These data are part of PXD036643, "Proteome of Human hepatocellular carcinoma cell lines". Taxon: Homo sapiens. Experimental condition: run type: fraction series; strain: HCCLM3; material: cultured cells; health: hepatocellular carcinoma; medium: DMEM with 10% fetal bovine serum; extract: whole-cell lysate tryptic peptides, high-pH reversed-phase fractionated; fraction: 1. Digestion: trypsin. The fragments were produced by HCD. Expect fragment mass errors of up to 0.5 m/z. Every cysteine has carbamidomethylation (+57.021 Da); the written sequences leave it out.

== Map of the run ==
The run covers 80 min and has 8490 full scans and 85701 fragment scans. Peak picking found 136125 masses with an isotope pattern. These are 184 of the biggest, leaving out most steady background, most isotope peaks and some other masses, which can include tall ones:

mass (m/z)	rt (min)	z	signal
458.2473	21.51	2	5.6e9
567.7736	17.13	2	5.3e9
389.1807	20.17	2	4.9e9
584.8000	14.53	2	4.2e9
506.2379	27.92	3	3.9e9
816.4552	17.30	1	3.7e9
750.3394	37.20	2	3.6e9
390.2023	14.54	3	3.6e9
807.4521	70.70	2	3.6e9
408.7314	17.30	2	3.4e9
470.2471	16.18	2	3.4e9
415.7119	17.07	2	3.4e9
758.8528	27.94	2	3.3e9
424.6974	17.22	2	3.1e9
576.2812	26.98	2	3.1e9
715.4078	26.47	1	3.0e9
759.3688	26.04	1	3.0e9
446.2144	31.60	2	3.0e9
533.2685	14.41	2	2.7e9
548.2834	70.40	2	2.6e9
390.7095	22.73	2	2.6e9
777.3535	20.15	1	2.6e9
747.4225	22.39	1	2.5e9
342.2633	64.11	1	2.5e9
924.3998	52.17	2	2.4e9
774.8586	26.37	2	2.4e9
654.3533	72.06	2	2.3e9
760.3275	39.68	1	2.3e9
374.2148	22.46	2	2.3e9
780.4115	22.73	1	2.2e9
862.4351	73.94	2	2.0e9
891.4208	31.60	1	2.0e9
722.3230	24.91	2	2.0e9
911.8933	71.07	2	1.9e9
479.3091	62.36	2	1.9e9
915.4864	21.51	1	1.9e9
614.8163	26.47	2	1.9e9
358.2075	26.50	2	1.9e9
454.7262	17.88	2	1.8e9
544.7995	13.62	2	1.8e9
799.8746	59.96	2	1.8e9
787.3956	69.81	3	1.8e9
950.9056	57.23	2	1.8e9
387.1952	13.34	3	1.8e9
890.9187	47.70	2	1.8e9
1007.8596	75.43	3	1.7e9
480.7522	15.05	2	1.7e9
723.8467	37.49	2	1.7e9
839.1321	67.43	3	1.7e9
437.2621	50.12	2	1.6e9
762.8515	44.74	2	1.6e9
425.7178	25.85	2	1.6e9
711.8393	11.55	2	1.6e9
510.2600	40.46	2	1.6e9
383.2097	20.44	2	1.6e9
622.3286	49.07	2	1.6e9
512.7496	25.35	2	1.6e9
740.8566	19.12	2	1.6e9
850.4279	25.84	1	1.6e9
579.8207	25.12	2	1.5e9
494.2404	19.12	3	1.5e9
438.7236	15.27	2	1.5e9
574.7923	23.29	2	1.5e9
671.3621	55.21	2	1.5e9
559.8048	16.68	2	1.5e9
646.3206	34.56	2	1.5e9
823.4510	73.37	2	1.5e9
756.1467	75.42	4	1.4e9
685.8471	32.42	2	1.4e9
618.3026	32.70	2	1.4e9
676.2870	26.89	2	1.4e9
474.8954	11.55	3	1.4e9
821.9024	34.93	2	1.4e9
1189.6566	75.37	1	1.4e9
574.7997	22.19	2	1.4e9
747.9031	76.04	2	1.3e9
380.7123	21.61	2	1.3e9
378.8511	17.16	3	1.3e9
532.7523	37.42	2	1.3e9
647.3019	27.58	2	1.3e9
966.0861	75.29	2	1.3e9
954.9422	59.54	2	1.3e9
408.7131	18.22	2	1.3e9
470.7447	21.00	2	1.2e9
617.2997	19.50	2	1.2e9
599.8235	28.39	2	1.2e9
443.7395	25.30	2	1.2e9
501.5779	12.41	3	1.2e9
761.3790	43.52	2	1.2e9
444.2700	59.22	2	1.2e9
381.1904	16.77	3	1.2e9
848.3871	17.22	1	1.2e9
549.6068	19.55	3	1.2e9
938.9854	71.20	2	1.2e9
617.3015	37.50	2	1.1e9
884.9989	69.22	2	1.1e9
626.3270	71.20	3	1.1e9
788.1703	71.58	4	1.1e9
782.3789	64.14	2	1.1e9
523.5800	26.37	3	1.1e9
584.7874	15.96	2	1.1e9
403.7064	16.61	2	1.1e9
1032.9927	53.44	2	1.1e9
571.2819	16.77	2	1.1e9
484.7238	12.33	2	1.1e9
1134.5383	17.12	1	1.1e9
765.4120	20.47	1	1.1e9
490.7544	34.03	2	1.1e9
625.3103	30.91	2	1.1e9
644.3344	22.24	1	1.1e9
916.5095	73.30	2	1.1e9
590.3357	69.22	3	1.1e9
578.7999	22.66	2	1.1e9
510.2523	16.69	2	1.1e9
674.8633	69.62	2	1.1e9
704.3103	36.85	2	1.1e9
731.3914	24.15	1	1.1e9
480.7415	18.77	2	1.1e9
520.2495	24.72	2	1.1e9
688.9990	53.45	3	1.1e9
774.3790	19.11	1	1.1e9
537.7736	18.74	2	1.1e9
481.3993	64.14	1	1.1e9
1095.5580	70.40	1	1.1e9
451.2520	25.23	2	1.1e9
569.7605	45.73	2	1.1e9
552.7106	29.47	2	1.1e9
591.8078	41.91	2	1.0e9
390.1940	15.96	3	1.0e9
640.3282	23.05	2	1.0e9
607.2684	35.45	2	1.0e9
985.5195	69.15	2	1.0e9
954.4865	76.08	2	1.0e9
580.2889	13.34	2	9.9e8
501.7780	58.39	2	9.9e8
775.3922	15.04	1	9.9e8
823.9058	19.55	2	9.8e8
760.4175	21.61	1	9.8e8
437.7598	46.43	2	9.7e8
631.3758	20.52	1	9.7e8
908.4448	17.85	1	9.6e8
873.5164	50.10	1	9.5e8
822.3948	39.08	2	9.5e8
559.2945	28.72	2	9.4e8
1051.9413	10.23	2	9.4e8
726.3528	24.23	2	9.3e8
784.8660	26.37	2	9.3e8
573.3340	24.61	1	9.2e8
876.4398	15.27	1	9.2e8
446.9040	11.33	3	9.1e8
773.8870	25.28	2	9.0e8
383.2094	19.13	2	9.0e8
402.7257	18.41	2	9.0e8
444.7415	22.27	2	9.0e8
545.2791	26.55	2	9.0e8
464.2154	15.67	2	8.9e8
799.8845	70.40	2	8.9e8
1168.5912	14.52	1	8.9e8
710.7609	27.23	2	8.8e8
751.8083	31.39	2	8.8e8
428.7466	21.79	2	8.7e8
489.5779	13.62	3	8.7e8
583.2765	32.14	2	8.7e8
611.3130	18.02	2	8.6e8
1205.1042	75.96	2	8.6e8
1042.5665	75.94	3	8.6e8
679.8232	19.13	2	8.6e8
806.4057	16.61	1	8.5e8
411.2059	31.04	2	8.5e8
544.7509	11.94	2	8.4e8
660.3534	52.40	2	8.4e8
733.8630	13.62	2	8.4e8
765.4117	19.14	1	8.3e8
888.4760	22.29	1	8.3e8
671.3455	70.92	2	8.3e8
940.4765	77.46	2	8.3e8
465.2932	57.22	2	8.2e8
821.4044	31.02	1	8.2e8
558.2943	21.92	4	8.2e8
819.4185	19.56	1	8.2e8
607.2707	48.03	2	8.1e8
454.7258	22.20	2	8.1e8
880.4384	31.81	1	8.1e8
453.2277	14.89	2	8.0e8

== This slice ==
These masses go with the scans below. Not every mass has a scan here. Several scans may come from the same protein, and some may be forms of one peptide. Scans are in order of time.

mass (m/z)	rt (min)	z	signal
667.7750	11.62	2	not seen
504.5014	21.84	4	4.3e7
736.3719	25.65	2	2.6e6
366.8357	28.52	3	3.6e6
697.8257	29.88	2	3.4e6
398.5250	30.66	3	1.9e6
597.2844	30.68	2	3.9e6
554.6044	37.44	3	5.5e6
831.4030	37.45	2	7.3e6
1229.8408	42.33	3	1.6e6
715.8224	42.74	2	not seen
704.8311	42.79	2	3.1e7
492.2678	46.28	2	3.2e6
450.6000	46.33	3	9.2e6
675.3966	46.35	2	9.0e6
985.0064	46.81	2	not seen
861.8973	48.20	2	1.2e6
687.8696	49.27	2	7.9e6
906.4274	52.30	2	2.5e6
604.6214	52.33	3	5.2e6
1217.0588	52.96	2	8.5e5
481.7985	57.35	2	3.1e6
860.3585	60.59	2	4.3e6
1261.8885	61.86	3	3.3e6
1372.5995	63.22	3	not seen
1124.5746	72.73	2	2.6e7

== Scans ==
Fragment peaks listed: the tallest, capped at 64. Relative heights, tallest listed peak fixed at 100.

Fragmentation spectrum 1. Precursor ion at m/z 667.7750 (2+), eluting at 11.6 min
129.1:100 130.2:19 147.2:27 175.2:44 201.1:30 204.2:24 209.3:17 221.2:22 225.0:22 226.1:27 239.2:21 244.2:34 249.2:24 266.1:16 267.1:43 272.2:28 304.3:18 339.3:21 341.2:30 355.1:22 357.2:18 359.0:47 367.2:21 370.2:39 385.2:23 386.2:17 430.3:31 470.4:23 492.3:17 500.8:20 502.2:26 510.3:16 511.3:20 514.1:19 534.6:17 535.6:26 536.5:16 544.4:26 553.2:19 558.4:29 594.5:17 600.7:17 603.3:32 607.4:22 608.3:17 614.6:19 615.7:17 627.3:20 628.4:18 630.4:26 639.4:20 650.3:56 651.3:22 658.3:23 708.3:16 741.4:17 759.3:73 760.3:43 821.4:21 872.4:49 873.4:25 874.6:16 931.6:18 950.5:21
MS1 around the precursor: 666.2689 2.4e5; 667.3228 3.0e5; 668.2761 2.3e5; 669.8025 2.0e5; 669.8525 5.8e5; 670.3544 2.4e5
Putative peptide: CSHELSECQGK
Match probability: 99%
Peak identities:
mz,ion
129.1,y1-H2O
147.2,y1
544.4,y9++
204.2,y2
385.2,b3
950.5,y8
821.4,y7
367.2,b3-H2O
627.3,b5
514.1,b4
357.2,a3
492.3,y4
708.3,y6

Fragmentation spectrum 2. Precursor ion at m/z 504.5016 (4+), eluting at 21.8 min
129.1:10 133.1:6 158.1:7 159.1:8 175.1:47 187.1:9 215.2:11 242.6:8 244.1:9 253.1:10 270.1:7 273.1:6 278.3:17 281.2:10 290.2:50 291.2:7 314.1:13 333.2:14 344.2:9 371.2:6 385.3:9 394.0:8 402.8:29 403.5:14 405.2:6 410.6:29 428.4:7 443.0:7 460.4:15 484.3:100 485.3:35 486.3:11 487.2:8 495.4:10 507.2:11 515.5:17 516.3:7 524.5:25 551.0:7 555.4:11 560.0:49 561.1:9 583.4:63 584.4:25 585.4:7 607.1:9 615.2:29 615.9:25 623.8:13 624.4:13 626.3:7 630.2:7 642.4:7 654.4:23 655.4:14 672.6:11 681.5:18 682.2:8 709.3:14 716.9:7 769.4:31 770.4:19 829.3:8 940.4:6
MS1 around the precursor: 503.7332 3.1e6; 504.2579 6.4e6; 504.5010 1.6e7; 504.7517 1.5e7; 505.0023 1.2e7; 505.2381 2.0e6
Putative peptide: none found

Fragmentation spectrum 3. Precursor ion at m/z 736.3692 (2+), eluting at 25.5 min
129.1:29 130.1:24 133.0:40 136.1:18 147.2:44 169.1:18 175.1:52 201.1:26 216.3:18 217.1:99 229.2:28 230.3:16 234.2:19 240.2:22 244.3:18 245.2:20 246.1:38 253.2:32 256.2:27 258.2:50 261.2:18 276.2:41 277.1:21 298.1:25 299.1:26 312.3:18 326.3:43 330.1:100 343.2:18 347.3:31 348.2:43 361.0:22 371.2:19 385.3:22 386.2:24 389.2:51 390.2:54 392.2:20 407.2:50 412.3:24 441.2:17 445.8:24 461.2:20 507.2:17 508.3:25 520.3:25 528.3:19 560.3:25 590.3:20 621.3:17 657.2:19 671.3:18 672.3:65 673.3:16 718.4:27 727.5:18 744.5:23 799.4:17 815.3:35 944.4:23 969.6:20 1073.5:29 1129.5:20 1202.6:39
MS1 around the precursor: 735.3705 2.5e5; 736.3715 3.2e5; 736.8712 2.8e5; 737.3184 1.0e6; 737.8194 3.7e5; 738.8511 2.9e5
Putative peptide: LREEEAALGCPAR
Match probability: 99%
Peak identities:
mz,ion
175.1,y1
1202.6,y11
246.1,y2
815.3,y8
253.2,b2-NH3
1073.5,y10
229.2,y2-NH3
560.3,y5
744.5,y7
944.4,y9
1129.5,b10
969.6,b9
657.2,b5
371.2,a3
528.3,b4
343.2,y3
727.5,precursor-H2O++
799.4,b7

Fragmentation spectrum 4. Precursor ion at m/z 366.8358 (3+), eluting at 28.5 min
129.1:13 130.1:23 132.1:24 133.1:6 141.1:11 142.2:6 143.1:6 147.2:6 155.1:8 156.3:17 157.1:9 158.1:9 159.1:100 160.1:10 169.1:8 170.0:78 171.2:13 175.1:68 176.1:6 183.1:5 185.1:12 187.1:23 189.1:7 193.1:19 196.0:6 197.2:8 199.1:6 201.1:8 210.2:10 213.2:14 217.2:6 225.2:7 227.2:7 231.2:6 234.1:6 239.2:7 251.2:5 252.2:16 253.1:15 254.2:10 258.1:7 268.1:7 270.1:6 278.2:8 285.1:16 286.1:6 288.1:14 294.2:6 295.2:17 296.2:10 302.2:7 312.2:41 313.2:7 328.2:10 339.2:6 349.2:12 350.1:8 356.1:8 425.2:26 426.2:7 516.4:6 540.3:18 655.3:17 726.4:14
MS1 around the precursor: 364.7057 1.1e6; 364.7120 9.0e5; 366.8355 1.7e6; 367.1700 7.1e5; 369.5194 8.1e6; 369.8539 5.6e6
Putative peptide: WDAADDIHR
Match probability: 99%
Peak identities:
mz,ion
159.1,W immonium
175.1,y1
312.2,y2
425.2,y3
540.3,y4
655.3,y5
213.2,y3++ or y5-H2O+++
726.4,y6
328.2,y5++
158.1,y1-NH3
302.2,b2
294.2,y2-H2O

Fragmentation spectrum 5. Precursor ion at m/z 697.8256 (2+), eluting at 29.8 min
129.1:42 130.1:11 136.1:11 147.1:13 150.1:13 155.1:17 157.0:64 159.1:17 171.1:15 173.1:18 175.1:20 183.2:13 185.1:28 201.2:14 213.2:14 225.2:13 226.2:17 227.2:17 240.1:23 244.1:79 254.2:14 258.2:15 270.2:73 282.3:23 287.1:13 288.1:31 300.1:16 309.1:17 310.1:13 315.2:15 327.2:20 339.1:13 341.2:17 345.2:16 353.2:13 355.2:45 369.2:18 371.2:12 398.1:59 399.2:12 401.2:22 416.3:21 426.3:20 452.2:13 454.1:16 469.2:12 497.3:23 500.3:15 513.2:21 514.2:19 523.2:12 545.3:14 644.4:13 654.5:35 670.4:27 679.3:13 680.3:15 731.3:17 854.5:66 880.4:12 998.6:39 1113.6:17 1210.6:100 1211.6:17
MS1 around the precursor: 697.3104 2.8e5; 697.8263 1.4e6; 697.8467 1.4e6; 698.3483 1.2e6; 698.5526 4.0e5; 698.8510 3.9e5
Putative peptide: AGDATVASEKESVM
Match probability: 85%
Peak identities:
mz,ion
244.1,b3
398.1,b5-H2O
129.1,b2
497.3,b6-H2O
416.3,b5
226.2,b3-H2O
315.2,b4
150.1,y1
287.1,a4
880.4,y8
399.2,b5-H2O 13C

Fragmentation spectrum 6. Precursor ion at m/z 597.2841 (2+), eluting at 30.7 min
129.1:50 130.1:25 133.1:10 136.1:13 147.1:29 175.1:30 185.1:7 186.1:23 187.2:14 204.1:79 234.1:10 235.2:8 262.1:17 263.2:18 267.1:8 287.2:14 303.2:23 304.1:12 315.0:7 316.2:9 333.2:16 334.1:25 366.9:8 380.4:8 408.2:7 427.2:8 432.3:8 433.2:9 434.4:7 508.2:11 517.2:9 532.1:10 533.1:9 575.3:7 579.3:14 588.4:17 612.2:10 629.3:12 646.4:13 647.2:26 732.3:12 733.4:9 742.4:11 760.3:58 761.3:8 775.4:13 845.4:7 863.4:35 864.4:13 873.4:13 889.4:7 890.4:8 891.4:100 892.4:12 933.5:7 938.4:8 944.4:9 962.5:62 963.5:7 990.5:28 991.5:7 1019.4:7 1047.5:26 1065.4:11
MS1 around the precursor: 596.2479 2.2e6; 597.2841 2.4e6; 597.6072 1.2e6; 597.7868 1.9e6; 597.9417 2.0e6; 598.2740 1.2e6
Putative peptide: EMDRDLMVGK
Match probability: 99%
Peak identities:
mz,ion
891.4,b7
204.1,y2
962.5,a8
760.3,b6
129.1,y1-H2O
863.4,a7
147.1,y1
990.5,b8
647.2,b5
1047.5,b9 or y9-NH3
303.2,y3
186.1,y2-H2O
588.4,precursor-H2O++
873.4,b7-H2O
629.3,b5-H2O
732.3,a6
892.4,b7 13C
742.4,b6-H2O
761.3,b6 13C
1019.4,a9
991.5,b8 13C
933.5,y8

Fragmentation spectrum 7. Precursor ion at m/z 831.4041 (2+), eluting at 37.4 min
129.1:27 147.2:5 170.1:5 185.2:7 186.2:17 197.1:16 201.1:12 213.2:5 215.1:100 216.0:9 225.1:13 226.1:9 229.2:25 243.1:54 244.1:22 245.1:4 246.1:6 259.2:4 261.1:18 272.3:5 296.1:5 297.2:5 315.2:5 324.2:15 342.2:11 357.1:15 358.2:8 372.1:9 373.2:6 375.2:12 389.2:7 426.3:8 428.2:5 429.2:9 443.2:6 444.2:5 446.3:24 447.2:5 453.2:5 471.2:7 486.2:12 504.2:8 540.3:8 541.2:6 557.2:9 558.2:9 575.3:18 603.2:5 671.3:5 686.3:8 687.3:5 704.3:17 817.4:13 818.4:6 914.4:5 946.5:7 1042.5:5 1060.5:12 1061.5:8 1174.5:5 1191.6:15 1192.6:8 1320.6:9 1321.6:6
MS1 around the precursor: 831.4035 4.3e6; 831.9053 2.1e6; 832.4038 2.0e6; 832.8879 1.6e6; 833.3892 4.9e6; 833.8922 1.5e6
Putative peptide: EIVEMNEIEEGKNK
Match probability: 99%
Peak identities:
mz,ion
215.1,a2
243.1,b2
129.1,y1-H2O
446.3,y4
261.1,y2
575.3,y5
704.3,y6
324.2,b3-H2O
1191.6,y10
817.4,y7
225.1,b2-H2O
1060.5,y9
342.2,b3
557.2,y5-H2O
1320.6,y11
372.1,y3-NH3
429.2,y4-NH3
1192.6,y10 13C
1061.5,y9 13C
686.3,y6-H2O
471.2,b4
389.2,y3
946.5,y8
443.2,a4
1321.6,y11 13C
818.4,y7 13C
147.2,y1
453.2,b4-H2O
1042.5,y9-H2O
447.2,y4 13C
428.2,y4-H2O
1174.5,y10-NH3

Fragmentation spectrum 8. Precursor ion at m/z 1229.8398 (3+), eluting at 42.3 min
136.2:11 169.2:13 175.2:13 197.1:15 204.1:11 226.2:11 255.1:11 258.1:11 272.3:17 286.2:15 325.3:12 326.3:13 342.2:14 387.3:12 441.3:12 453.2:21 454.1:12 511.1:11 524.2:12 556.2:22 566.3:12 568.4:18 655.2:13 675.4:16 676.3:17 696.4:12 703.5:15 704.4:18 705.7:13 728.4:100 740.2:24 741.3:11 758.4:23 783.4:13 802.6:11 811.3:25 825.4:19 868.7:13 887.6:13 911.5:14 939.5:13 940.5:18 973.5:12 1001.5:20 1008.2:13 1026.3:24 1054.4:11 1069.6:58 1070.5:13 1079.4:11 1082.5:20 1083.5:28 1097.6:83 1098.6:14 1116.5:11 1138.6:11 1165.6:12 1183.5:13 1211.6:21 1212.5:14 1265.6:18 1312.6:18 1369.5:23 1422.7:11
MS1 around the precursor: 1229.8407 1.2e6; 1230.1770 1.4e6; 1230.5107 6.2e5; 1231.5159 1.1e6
Putative peptide: REPGGWGAGASAPVEDDSDAETYGEENDEQGNYSK
Match probability: 99%
Peak identities:
mz,ion
1097.6,b12
1069.6,b22-H2O++ or a12
811.3,b8
1026.3,b11
740.2,b7
1369.5,y12
825.4,y7
940.5,y8
568.4,y5
1312.6,y11
1265.6,a14
286.2,b2
1098.6,b12 13C
342.2,b6++
939.5,b10
1183.5,y10
783.4,a8
696.4,y6
511.1,y4
1079.4,b12-H2O
1422.7,b15
741.3,b7 13C
258.1,a2
1054.4,y9
136.2,Y immonium

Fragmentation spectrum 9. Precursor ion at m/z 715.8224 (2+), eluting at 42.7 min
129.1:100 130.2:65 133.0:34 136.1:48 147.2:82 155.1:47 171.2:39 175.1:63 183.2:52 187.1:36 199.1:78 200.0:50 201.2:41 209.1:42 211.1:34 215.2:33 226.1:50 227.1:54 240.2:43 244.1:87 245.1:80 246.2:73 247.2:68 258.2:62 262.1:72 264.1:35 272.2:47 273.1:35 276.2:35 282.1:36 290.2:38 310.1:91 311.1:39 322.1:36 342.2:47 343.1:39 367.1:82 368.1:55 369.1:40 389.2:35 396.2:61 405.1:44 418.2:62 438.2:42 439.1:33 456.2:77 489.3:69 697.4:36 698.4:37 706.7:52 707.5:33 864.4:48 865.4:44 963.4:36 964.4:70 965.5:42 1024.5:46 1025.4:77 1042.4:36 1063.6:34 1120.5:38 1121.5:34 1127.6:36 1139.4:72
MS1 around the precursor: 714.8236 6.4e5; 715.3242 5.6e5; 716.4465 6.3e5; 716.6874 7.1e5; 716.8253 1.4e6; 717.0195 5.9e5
Putative peptide: QYDQEIENLEK + a sodium ion in place of a proton (+21.982 Da) (site open)
Match probability: 70%
Runners-up: M[+15.9949]YEDKTEELEK (prob. 5%)
Peak identities under the best match:
mz,ion
129.1,y1-H2O
147.2,y1
1139.4,y9
706.7,precursor-H2O++
136.1,Y immonium
1024.5,y8
1042.4,b8
276.2,y2
389.2,y3
264.1,a2

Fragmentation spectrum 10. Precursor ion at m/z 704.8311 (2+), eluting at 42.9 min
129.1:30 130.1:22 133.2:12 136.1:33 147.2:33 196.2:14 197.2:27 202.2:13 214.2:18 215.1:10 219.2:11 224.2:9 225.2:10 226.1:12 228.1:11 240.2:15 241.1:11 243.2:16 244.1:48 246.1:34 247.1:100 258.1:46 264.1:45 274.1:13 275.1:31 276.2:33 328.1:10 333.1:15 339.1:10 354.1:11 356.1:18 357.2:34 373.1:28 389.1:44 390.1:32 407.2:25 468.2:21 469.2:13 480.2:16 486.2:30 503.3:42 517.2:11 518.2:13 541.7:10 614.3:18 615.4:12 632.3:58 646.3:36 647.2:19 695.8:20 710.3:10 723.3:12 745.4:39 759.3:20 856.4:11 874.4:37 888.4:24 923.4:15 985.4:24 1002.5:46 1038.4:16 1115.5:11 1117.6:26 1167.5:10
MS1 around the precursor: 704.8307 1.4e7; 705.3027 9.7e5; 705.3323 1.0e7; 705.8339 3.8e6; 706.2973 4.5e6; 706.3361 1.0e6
Putative peptide: QYDQEIENLEK
Match probability: 99%
Peak identities:
mz,ion
632.3,y5
1002.5,y8
258.1,y2-H2O
264.1,a2
389.1,b3-H2O or y3
503.3,y4
745.4,y6
874.4,y7
646.3,b5-H2O
147.2,y1
136.1,Y immonium
276.2,y2
275.1,b2-NH3
129.1,y1-H2O
486.2,y4-NH3
373.1,y6++
1117.6,y9
407.2,b3
888.4,b7-H2O
759.3,b6-H2O
695.8,precursor-H2O++
647.2,b5-H2O 13C
614.3,y5-H2O
274.1,b2-H2O
518.2,b4-NH3
1115.5,b9-H2O
517.2,b4-H2O

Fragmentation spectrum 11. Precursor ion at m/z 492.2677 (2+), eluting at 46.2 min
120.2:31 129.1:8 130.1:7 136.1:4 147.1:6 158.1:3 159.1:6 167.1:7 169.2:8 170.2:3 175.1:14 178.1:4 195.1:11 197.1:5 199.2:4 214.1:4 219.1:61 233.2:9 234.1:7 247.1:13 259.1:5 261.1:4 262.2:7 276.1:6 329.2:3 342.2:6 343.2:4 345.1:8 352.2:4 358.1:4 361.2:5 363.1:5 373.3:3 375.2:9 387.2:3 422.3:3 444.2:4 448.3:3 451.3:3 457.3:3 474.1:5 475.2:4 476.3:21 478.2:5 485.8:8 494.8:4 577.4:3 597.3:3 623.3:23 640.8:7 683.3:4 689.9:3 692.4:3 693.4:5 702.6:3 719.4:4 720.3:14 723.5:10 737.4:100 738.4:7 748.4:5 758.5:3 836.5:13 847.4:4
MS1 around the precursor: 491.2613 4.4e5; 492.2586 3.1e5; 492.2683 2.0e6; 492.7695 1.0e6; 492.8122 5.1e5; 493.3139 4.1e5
Putative peptide: FVNFTVTR
Match probability: 99%
Peak identities:
mz,ion
737.4,y6
219.1,a2
623.3,y5
476.3,y4
175.1,y1
720.3,y6-NH3
247.1,b2
836.5,y7
375.2,y3
738.4,y6 13C
276.1,y2
259.1,y2-NH3
361.2,b3
719.4,y6-H2O
158.1,y1-NH3

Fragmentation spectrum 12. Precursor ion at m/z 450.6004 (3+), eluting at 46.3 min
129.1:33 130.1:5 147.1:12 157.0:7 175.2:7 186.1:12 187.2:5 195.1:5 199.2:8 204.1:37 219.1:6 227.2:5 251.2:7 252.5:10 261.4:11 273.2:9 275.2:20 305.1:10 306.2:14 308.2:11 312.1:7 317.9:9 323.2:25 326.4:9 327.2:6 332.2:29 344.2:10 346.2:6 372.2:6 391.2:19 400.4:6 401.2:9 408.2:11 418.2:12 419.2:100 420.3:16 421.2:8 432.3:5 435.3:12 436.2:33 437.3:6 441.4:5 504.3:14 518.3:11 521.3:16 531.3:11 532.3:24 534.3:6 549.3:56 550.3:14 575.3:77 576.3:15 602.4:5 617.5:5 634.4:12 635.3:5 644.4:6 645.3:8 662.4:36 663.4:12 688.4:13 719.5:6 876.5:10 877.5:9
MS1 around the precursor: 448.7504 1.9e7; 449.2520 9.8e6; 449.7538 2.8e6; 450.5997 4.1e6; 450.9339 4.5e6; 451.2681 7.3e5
Putative peptide: QGHLLLIGVSGAGK
Match probability: 99%
Peak identities:
mz,ion
419.2,y5
575.3,y7
549.3,b5
204.1,y2
662.4,b6
436.2,b4
129.1,y1-H2O
332.2,y4
323.2,b3
532.3,b5-NH3
275.2,y3
521.3,a5
420.3,y5 13C
576.3,y7 13C
550.3,b5 13C
688.4,y8
663.4,b6 13C
634.4,a6
186.1,b2
418.2,b4-H2O
147.1,y1
531.3,b5-H2O
518.3,y6
305.1,b3-H2O
401.2,y9++ or y5-H2O
644.4,b6-H2O
437.3,b4 13C

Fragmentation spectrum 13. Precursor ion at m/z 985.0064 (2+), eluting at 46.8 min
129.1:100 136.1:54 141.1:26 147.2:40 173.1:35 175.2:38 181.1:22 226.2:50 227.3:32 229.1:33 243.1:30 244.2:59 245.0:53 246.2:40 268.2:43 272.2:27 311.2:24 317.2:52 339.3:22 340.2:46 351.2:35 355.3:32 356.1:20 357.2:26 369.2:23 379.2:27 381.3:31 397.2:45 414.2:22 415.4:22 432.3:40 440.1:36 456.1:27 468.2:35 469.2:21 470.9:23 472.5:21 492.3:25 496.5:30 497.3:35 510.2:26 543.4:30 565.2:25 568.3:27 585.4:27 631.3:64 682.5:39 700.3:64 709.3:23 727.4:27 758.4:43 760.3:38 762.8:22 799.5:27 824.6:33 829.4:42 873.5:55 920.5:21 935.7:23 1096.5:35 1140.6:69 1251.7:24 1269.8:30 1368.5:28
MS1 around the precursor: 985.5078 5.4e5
Putative peptide: EDLDKVEPAVIEAQN[+0.9840]AVK
Match probability: 98%
Peak identities:
mz,ion
129.1,y1-H2O
1140.6,y11
700.3,b6
631.3,y6
873.5,y8
317.2,y3
340.2,b3-H2O
829.4,b7
246.2,y2
432.3,y4
147.2,y1
760.3,y7
1096.5,b10
1269.8,y12
543.4,y5-NH3
1251.7,y12-H2O
414.2,y4-H2O
920.5,y17++

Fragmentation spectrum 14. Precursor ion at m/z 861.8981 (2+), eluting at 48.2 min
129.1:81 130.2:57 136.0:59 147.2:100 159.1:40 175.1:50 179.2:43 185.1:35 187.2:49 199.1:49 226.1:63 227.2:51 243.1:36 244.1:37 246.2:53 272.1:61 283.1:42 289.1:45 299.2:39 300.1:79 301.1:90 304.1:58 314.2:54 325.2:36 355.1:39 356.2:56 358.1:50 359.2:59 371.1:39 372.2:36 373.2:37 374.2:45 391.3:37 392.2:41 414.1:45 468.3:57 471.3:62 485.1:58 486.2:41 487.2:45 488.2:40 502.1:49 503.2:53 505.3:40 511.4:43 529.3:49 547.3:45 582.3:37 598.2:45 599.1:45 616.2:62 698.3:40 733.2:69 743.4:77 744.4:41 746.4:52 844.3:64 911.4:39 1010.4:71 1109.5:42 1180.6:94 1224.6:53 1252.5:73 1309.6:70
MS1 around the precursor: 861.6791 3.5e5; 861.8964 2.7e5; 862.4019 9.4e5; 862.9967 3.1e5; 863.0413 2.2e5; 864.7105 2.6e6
Putative peptide: GENLEAVVCEEPQVK plus a sodium ion in place of a proton (+21.982 Da), site not determined
Match probability: 90%
Peak identities:
mz,ion
147.2,y1
1180.6,y10
301.1,b3
129.1,y1-H2O
1252.5,b11
1010.4,y8
1309.6,y11
471.3,y4
356.2,y3-H2O
246.2,y2
187.2,b2
414.1,b4
374.2,y3
1109.5,y9
283.1,b3-H2O
159.1,a2
911.4,y7

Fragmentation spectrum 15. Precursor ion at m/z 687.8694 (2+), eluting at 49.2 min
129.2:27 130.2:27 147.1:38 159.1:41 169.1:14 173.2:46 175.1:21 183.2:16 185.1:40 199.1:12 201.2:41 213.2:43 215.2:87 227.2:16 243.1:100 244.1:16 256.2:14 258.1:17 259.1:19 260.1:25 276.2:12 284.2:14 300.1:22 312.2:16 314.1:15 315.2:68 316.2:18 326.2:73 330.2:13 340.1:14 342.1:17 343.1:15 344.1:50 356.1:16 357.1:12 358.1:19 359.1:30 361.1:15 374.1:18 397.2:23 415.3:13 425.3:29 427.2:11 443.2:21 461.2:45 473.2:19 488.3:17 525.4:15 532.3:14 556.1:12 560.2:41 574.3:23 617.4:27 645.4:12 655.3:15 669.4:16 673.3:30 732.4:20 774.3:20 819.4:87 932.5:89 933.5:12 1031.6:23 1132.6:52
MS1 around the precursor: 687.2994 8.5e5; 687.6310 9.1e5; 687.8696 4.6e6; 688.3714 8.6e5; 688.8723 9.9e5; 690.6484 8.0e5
Putative peptide: IETVISDEEVIK
Match probability: 99%
Peak identities:
mz,ion
243.1,b2
932.5,y8
819.4,y7
215.2,a2
326.2,b3-H2O
1132.6,y10
344.1,b3
147.1,y1
359.1,y3
425.3,b4-H2O
617.4,y5
260.1,y2
1031.6,y9
443.2,b4
732.4,y6
488.3,y4
415.3,a4
933.5,y8 13C

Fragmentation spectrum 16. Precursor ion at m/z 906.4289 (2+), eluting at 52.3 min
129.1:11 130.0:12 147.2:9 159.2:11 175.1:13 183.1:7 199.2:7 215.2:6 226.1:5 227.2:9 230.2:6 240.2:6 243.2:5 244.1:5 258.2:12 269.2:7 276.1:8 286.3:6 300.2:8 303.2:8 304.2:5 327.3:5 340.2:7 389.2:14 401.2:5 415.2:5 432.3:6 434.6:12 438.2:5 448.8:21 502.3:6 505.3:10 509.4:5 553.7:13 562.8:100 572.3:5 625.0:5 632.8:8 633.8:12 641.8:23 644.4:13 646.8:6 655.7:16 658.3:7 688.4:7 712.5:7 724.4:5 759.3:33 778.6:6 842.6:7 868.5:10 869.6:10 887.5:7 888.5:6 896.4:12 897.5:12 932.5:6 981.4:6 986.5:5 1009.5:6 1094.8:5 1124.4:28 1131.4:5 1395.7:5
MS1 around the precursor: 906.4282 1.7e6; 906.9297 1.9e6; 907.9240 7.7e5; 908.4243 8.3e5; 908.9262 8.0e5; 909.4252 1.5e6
Putative peptide: ERDQDDHIDWLLEK
Match probability: 98%
Peak identities:
mz,ion
562.8,b9++
759.3,b6
1124.4,b9
448.8,b7++
655.7,b10++
389.2,y3
644.4,b5
258.2,a2 or y2-H2O
896.4,b7
130.0,y1-NH3
159.2,W immonium
129.1,y1-H2O
505.3,b8++
147.2,y1
276.1,y2
688.4,y5
269.2,b2-NH3
502.3,y4
286.3,b2
1009.5,b8
401.2,b3
1395.7,a11

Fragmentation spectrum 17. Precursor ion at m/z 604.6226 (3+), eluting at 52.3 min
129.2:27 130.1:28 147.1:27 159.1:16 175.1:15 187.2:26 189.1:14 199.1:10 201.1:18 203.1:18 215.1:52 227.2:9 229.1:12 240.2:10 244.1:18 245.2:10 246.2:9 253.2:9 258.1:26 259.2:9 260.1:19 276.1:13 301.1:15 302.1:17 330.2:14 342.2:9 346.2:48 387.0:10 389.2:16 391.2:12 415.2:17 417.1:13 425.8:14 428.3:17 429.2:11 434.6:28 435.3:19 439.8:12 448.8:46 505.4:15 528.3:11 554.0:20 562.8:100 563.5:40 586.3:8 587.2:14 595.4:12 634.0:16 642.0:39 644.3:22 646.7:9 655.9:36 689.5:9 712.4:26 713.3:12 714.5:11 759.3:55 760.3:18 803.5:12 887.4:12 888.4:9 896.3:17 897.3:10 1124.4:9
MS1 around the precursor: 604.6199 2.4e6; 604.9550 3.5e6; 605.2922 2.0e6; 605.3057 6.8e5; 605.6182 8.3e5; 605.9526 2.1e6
The same neutral mass as scan 16, in a different charge state and at about the same time. Shared peaks include scan 16's b7++, b8++, b9, b9++, b10++, y1, y2 and y3.
Putative peptide: ERDQDDHIDWLLEK
Match probability: 98%
Peak identities:
mz,ion
562.8,b9++
759.3,b6
448.8,b7++
642.0,y10++
655.9,b10++
147.1,y1
129.2,y1-H2O
712.4,b11++
258.1,a2 or y2-H2O
644.3,b5
760.3,b6 13C
201.1,b3++
896.3,b7
159.1,W immonium
389.2,y3
505.4,b8++
276.1,y2
803.5,y6
439.8,b7-H2O++
897.3,b7 13C
1124.4,b9

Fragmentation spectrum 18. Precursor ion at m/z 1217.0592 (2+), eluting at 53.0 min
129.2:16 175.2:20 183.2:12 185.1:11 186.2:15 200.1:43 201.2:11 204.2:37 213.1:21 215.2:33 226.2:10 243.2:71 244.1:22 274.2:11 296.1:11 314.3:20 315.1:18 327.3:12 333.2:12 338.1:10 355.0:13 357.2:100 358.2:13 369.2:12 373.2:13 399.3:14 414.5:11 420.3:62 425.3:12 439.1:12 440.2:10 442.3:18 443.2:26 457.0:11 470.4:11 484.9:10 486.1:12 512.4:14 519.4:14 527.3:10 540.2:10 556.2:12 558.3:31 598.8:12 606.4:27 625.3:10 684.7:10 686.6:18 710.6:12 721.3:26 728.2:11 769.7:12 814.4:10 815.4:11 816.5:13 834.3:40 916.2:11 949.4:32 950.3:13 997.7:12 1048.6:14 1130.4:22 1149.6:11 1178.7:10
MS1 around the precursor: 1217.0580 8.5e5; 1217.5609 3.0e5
Putative peptide: LENLPDTEDQETVDIN[+0.9840]SVSEGK
Match probability: 99%
Peak identities:
mz,ion
357.2,b3
243.2,b2
420.3,y4
834.3,y8
204.2,y2
215.2,a2
949.4,y9
606.4,y6
721.3,y7
442.3,a4
129.2,y1-H2O
186.2,y2-H2O
519.4,y5
1048.6,y10
950.3,y9 13C
358.2,b3 13C
333.2,y3
1149.6,y11
470.4,b4

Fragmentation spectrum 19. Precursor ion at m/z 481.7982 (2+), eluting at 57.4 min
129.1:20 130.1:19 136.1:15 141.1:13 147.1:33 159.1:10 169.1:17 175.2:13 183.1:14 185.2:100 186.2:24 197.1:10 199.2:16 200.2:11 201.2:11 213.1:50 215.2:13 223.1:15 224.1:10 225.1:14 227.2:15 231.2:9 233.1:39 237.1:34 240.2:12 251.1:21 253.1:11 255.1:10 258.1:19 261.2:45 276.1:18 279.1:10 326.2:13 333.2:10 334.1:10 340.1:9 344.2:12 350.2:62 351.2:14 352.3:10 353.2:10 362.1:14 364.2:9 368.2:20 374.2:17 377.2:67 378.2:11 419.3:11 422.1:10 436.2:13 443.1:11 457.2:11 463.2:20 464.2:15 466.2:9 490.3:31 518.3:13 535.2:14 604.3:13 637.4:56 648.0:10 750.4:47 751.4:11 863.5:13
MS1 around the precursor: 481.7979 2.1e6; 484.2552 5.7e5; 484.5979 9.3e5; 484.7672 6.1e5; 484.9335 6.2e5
Putative peptide: VLIFITEK
Match probability: 99%
Peak identities:
mz,ion
185.2,a2
377.2,y3
637.4,y5
213.1,b2
750.4,y6
147.1,y1
490.3,y4
129.1,y1-H2O
258.1,y2-H2O
276.1,y2
326.2,b3
863.5,y7
378.2,y3 13C
751.4,y6 13C

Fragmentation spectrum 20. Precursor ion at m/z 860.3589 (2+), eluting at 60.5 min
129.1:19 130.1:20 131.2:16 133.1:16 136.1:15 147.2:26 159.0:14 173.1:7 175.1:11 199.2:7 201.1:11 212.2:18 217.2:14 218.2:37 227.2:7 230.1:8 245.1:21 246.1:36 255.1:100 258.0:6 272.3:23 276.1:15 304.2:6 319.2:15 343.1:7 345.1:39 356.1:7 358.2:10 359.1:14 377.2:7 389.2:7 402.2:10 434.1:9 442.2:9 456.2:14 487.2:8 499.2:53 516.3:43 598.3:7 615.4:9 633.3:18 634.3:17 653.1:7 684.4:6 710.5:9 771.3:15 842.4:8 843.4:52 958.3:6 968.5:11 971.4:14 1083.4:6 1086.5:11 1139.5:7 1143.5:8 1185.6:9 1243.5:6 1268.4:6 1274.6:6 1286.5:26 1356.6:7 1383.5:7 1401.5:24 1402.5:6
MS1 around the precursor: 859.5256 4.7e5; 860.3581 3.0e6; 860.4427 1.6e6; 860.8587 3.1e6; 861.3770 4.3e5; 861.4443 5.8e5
Putative peptide: unknown

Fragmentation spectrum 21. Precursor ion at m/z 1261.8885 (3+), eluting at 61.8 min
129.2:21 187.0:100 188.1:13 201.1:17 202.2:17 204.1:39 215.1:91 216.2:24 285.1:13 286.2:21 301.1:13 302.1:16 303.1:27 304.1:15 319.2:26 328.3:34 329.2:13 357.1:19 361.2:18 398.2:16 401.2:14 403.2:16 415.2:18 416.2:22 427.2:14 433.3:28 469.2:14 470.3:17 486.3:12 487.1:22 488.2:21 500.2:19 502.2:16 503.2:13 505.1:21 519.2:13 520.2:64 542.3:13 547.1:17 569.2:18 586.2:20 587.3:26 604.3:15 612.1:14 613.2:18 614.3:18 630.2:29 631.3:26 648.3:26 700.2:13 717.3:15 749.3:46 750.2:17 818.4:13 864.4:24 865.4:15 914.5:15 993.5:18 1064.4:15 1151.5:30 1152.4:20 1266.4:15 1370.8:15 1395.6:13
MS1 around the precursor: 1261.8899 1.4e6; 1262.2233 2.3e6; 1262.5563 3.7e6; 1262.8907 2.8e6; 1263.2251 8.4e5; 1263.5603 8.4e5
Putative peptide: DVISNTSDVIGTCEAADVAQKVDEDSAEDTQSNDGK
Match probability: 99%
Peak identities:
mz,ion
187.0,a2
215.1,b2
520.2,y5
749.3,y7
204.1,y2
328.3,b3
1151.5,y11
630.2,b6 or y6-H2O
433.3,y4
319.2,y3
648.3,y6
864.4,y8
416.2,y4-NH3
1152.4,y11 13C
415.2,b4 or y4-H2O
993.5,y9
613.2,b6-NH3
750.2,y7 13C
502.2,y5-H2O
302.1,y3-NH3
717.3,b7
865.4,y8 13C
1370.8,y26++
1064.4,y10
1266.4,y12
914.5,b9-NH3 or y26+++
1395.6,y13

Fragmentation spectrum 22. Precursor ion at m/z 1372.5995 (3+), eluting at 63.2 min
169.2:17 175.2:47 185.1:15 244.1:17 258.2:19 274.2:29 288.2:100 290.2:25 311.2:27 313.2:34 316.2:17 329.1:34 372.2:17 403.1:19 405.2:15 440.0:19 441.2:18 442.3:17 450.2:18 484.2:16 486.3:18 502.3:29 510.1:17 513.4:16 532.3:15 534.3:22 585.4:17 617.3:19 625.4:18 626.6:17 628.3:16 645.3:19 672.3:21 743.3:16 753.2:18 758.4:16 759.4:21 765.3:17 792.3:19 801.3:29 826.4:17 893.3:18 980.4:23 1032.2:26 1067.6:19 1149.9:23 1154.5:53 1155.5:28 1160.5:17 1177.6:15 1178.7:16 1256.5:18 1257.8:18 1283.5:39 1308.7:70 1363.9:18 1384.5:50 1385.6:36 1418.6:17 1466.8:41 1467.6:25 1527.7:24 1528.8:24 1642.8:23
Putative peptide: EQAINSSENIMDINEEPGTTEGEEITESSSTEEMEVR isolated at M+1
Match probability: 80%
Peak identities:
mz,ion
1154.5,y10
1384.5,y12
175.2,y1
1283.5,y11
1385.6,y12 13C
329.1,b3
274.2,y2
1155.5,y10 13C
311.2,b3-H2O
1149.9,y21++
980.4,y8
534.3,y4
258.2,b2
1067.6,y9
403.1,y3
645.3,y5-H2O
792.3,y6
625.4,b6-H2O
893.3,y7

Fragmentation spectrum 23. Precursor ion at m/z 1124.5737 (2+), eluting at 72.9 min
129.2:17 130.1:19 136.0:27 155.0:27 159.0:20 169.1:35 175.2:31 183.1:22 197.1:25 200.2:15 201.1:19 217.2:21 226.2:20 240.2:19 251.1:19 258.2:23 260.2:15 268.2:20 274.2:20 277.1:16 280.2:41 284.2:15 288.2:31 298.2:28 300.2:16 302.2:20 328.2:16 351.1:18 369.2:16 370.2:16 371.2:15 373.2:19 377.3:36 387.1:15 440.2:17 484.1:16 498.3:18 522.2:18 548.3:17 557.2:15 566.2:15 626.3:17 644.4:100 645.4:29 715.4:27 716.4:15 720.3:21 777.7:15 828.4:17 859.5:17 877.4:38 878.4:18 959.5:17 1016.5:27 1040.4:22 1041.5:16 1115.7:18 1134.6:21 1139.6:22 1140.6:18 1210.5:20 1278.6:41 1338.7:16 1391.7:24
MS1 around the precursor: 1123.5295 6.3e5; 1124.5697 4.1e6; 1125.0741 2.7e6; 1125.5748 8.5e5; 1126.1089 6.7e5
Putative peptide: LGSFESVHLGSPCLLEALYR
Match probability: 90%
Peak identities:
mz,ion
1278.6,y11
877.4,y7
377.3,a4
175.2,y1
136.0,Y immonium
1391.7,y12
258.2,b3
720.3,b7
1134.6,y9
240.2,b3-H2O
522.2,y4
878.4,y7 13C
1115.7,precursor-H2O++
859.5,y7-H2O
387.1,b4-H2O

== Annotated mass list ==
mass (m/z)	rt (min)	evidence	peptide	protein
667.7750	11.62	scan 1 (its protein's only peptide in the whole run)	CSHELSECQGK	OSBPL7 (rests on one peptide)
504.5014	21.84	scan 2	unlabelled	-
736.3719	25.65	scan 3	LREEEAALGCPAR	XRCC3
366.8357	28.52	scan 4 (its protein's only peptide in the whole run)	WDAADDIHR	SRA1 (rests on one peptide)
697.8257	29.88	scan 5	AGDATVASEKESVM	SLC1A5
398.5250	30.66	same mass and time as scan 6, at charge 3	EMDRDLMVGK	LZIC
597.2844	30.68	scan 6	EMDRDLMVGK	LZIC
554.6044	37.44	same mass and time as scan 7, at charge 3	EIVEMNEIEEGKNK	SLK
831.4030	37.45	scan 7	EIVEMNEIEEGKNK	SLK
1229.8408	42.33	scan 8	REPGGWGAGASAPVEDDSDAETYGEENDEQGNYSK	AVEN
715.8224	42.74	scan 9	QYDQEIENLEK + a sodium ion in place of a proton (+21.982 Da) (site open) (uncertain)	SLK, if the peptide is right
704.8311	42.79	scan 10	QYDQEIENLEK	SLK
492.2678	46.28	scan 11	FVNFTVTR	DYNC1H1
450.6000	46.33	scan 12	QGHLLLIGVSGAGK	DYNC1H1
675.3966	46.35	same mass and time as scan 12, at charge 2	QGHLLLIGVSGAGK	DYNC1H1
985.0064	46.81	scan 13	EDLDKVEPAVIEAQN[+0.9840]AVK	DYNC1H1
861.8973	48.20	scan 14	GENLEAVVCEEPQVK plus a sodium ion in place of a proton (+21.982 Da), site not determined	CD99L2
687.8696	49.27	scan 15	IETVISDEEVIK	NOL11
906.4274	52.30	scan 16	ERDQDDHIDWLLEK	VPS41
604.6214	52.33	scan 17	ERDQDDHIDWLLEK	VPS41
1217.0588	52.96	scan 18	LENLPDTEDQETVDIN[+0.9840]SVSEGK	SLK
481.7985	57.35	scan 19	VLIFITEK	NOL11
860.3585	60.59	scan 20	unlabelled	-
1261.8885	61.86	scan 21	DVISNTSDVIGTCEAADVAQKVDEDSAEDTQSNDGK	SLK
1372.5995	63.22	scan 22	EQAINSSENIMDINEEPGTTEGEEITESSSTEEMEVR isolated at M+1 (uncertain)	SLK, if the peptide is right
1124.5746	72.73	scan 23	LGSFESVHLGSPCLLEALYR	CYP24A1

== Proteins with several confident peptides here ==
- Scans 7, 10, 18 and 21: 4 peptides of STE20-like serine/threonine-protein kinase (SLK, Q9H2G2). These scans cover residues 430-451, 540-575, 604-617 and 873-883 of its 1235 residues. Scans 9 and 22 may belong here too.
- Scans 11, 12 and 13: 3 peptides of Cytoplasmic dynein 1 heavy chain 1 (DYNC1H1, Q14204). These scans cover residues 2930-2943, 3280-3297 and 3698-3705 of its 4646 residues.
- Scans 15 and 19: 2 peptides of Nucleolar protein 11 (NOL11, Q9H8H0). These scans cover residues 143-154 and 166-173 of its 719 residues.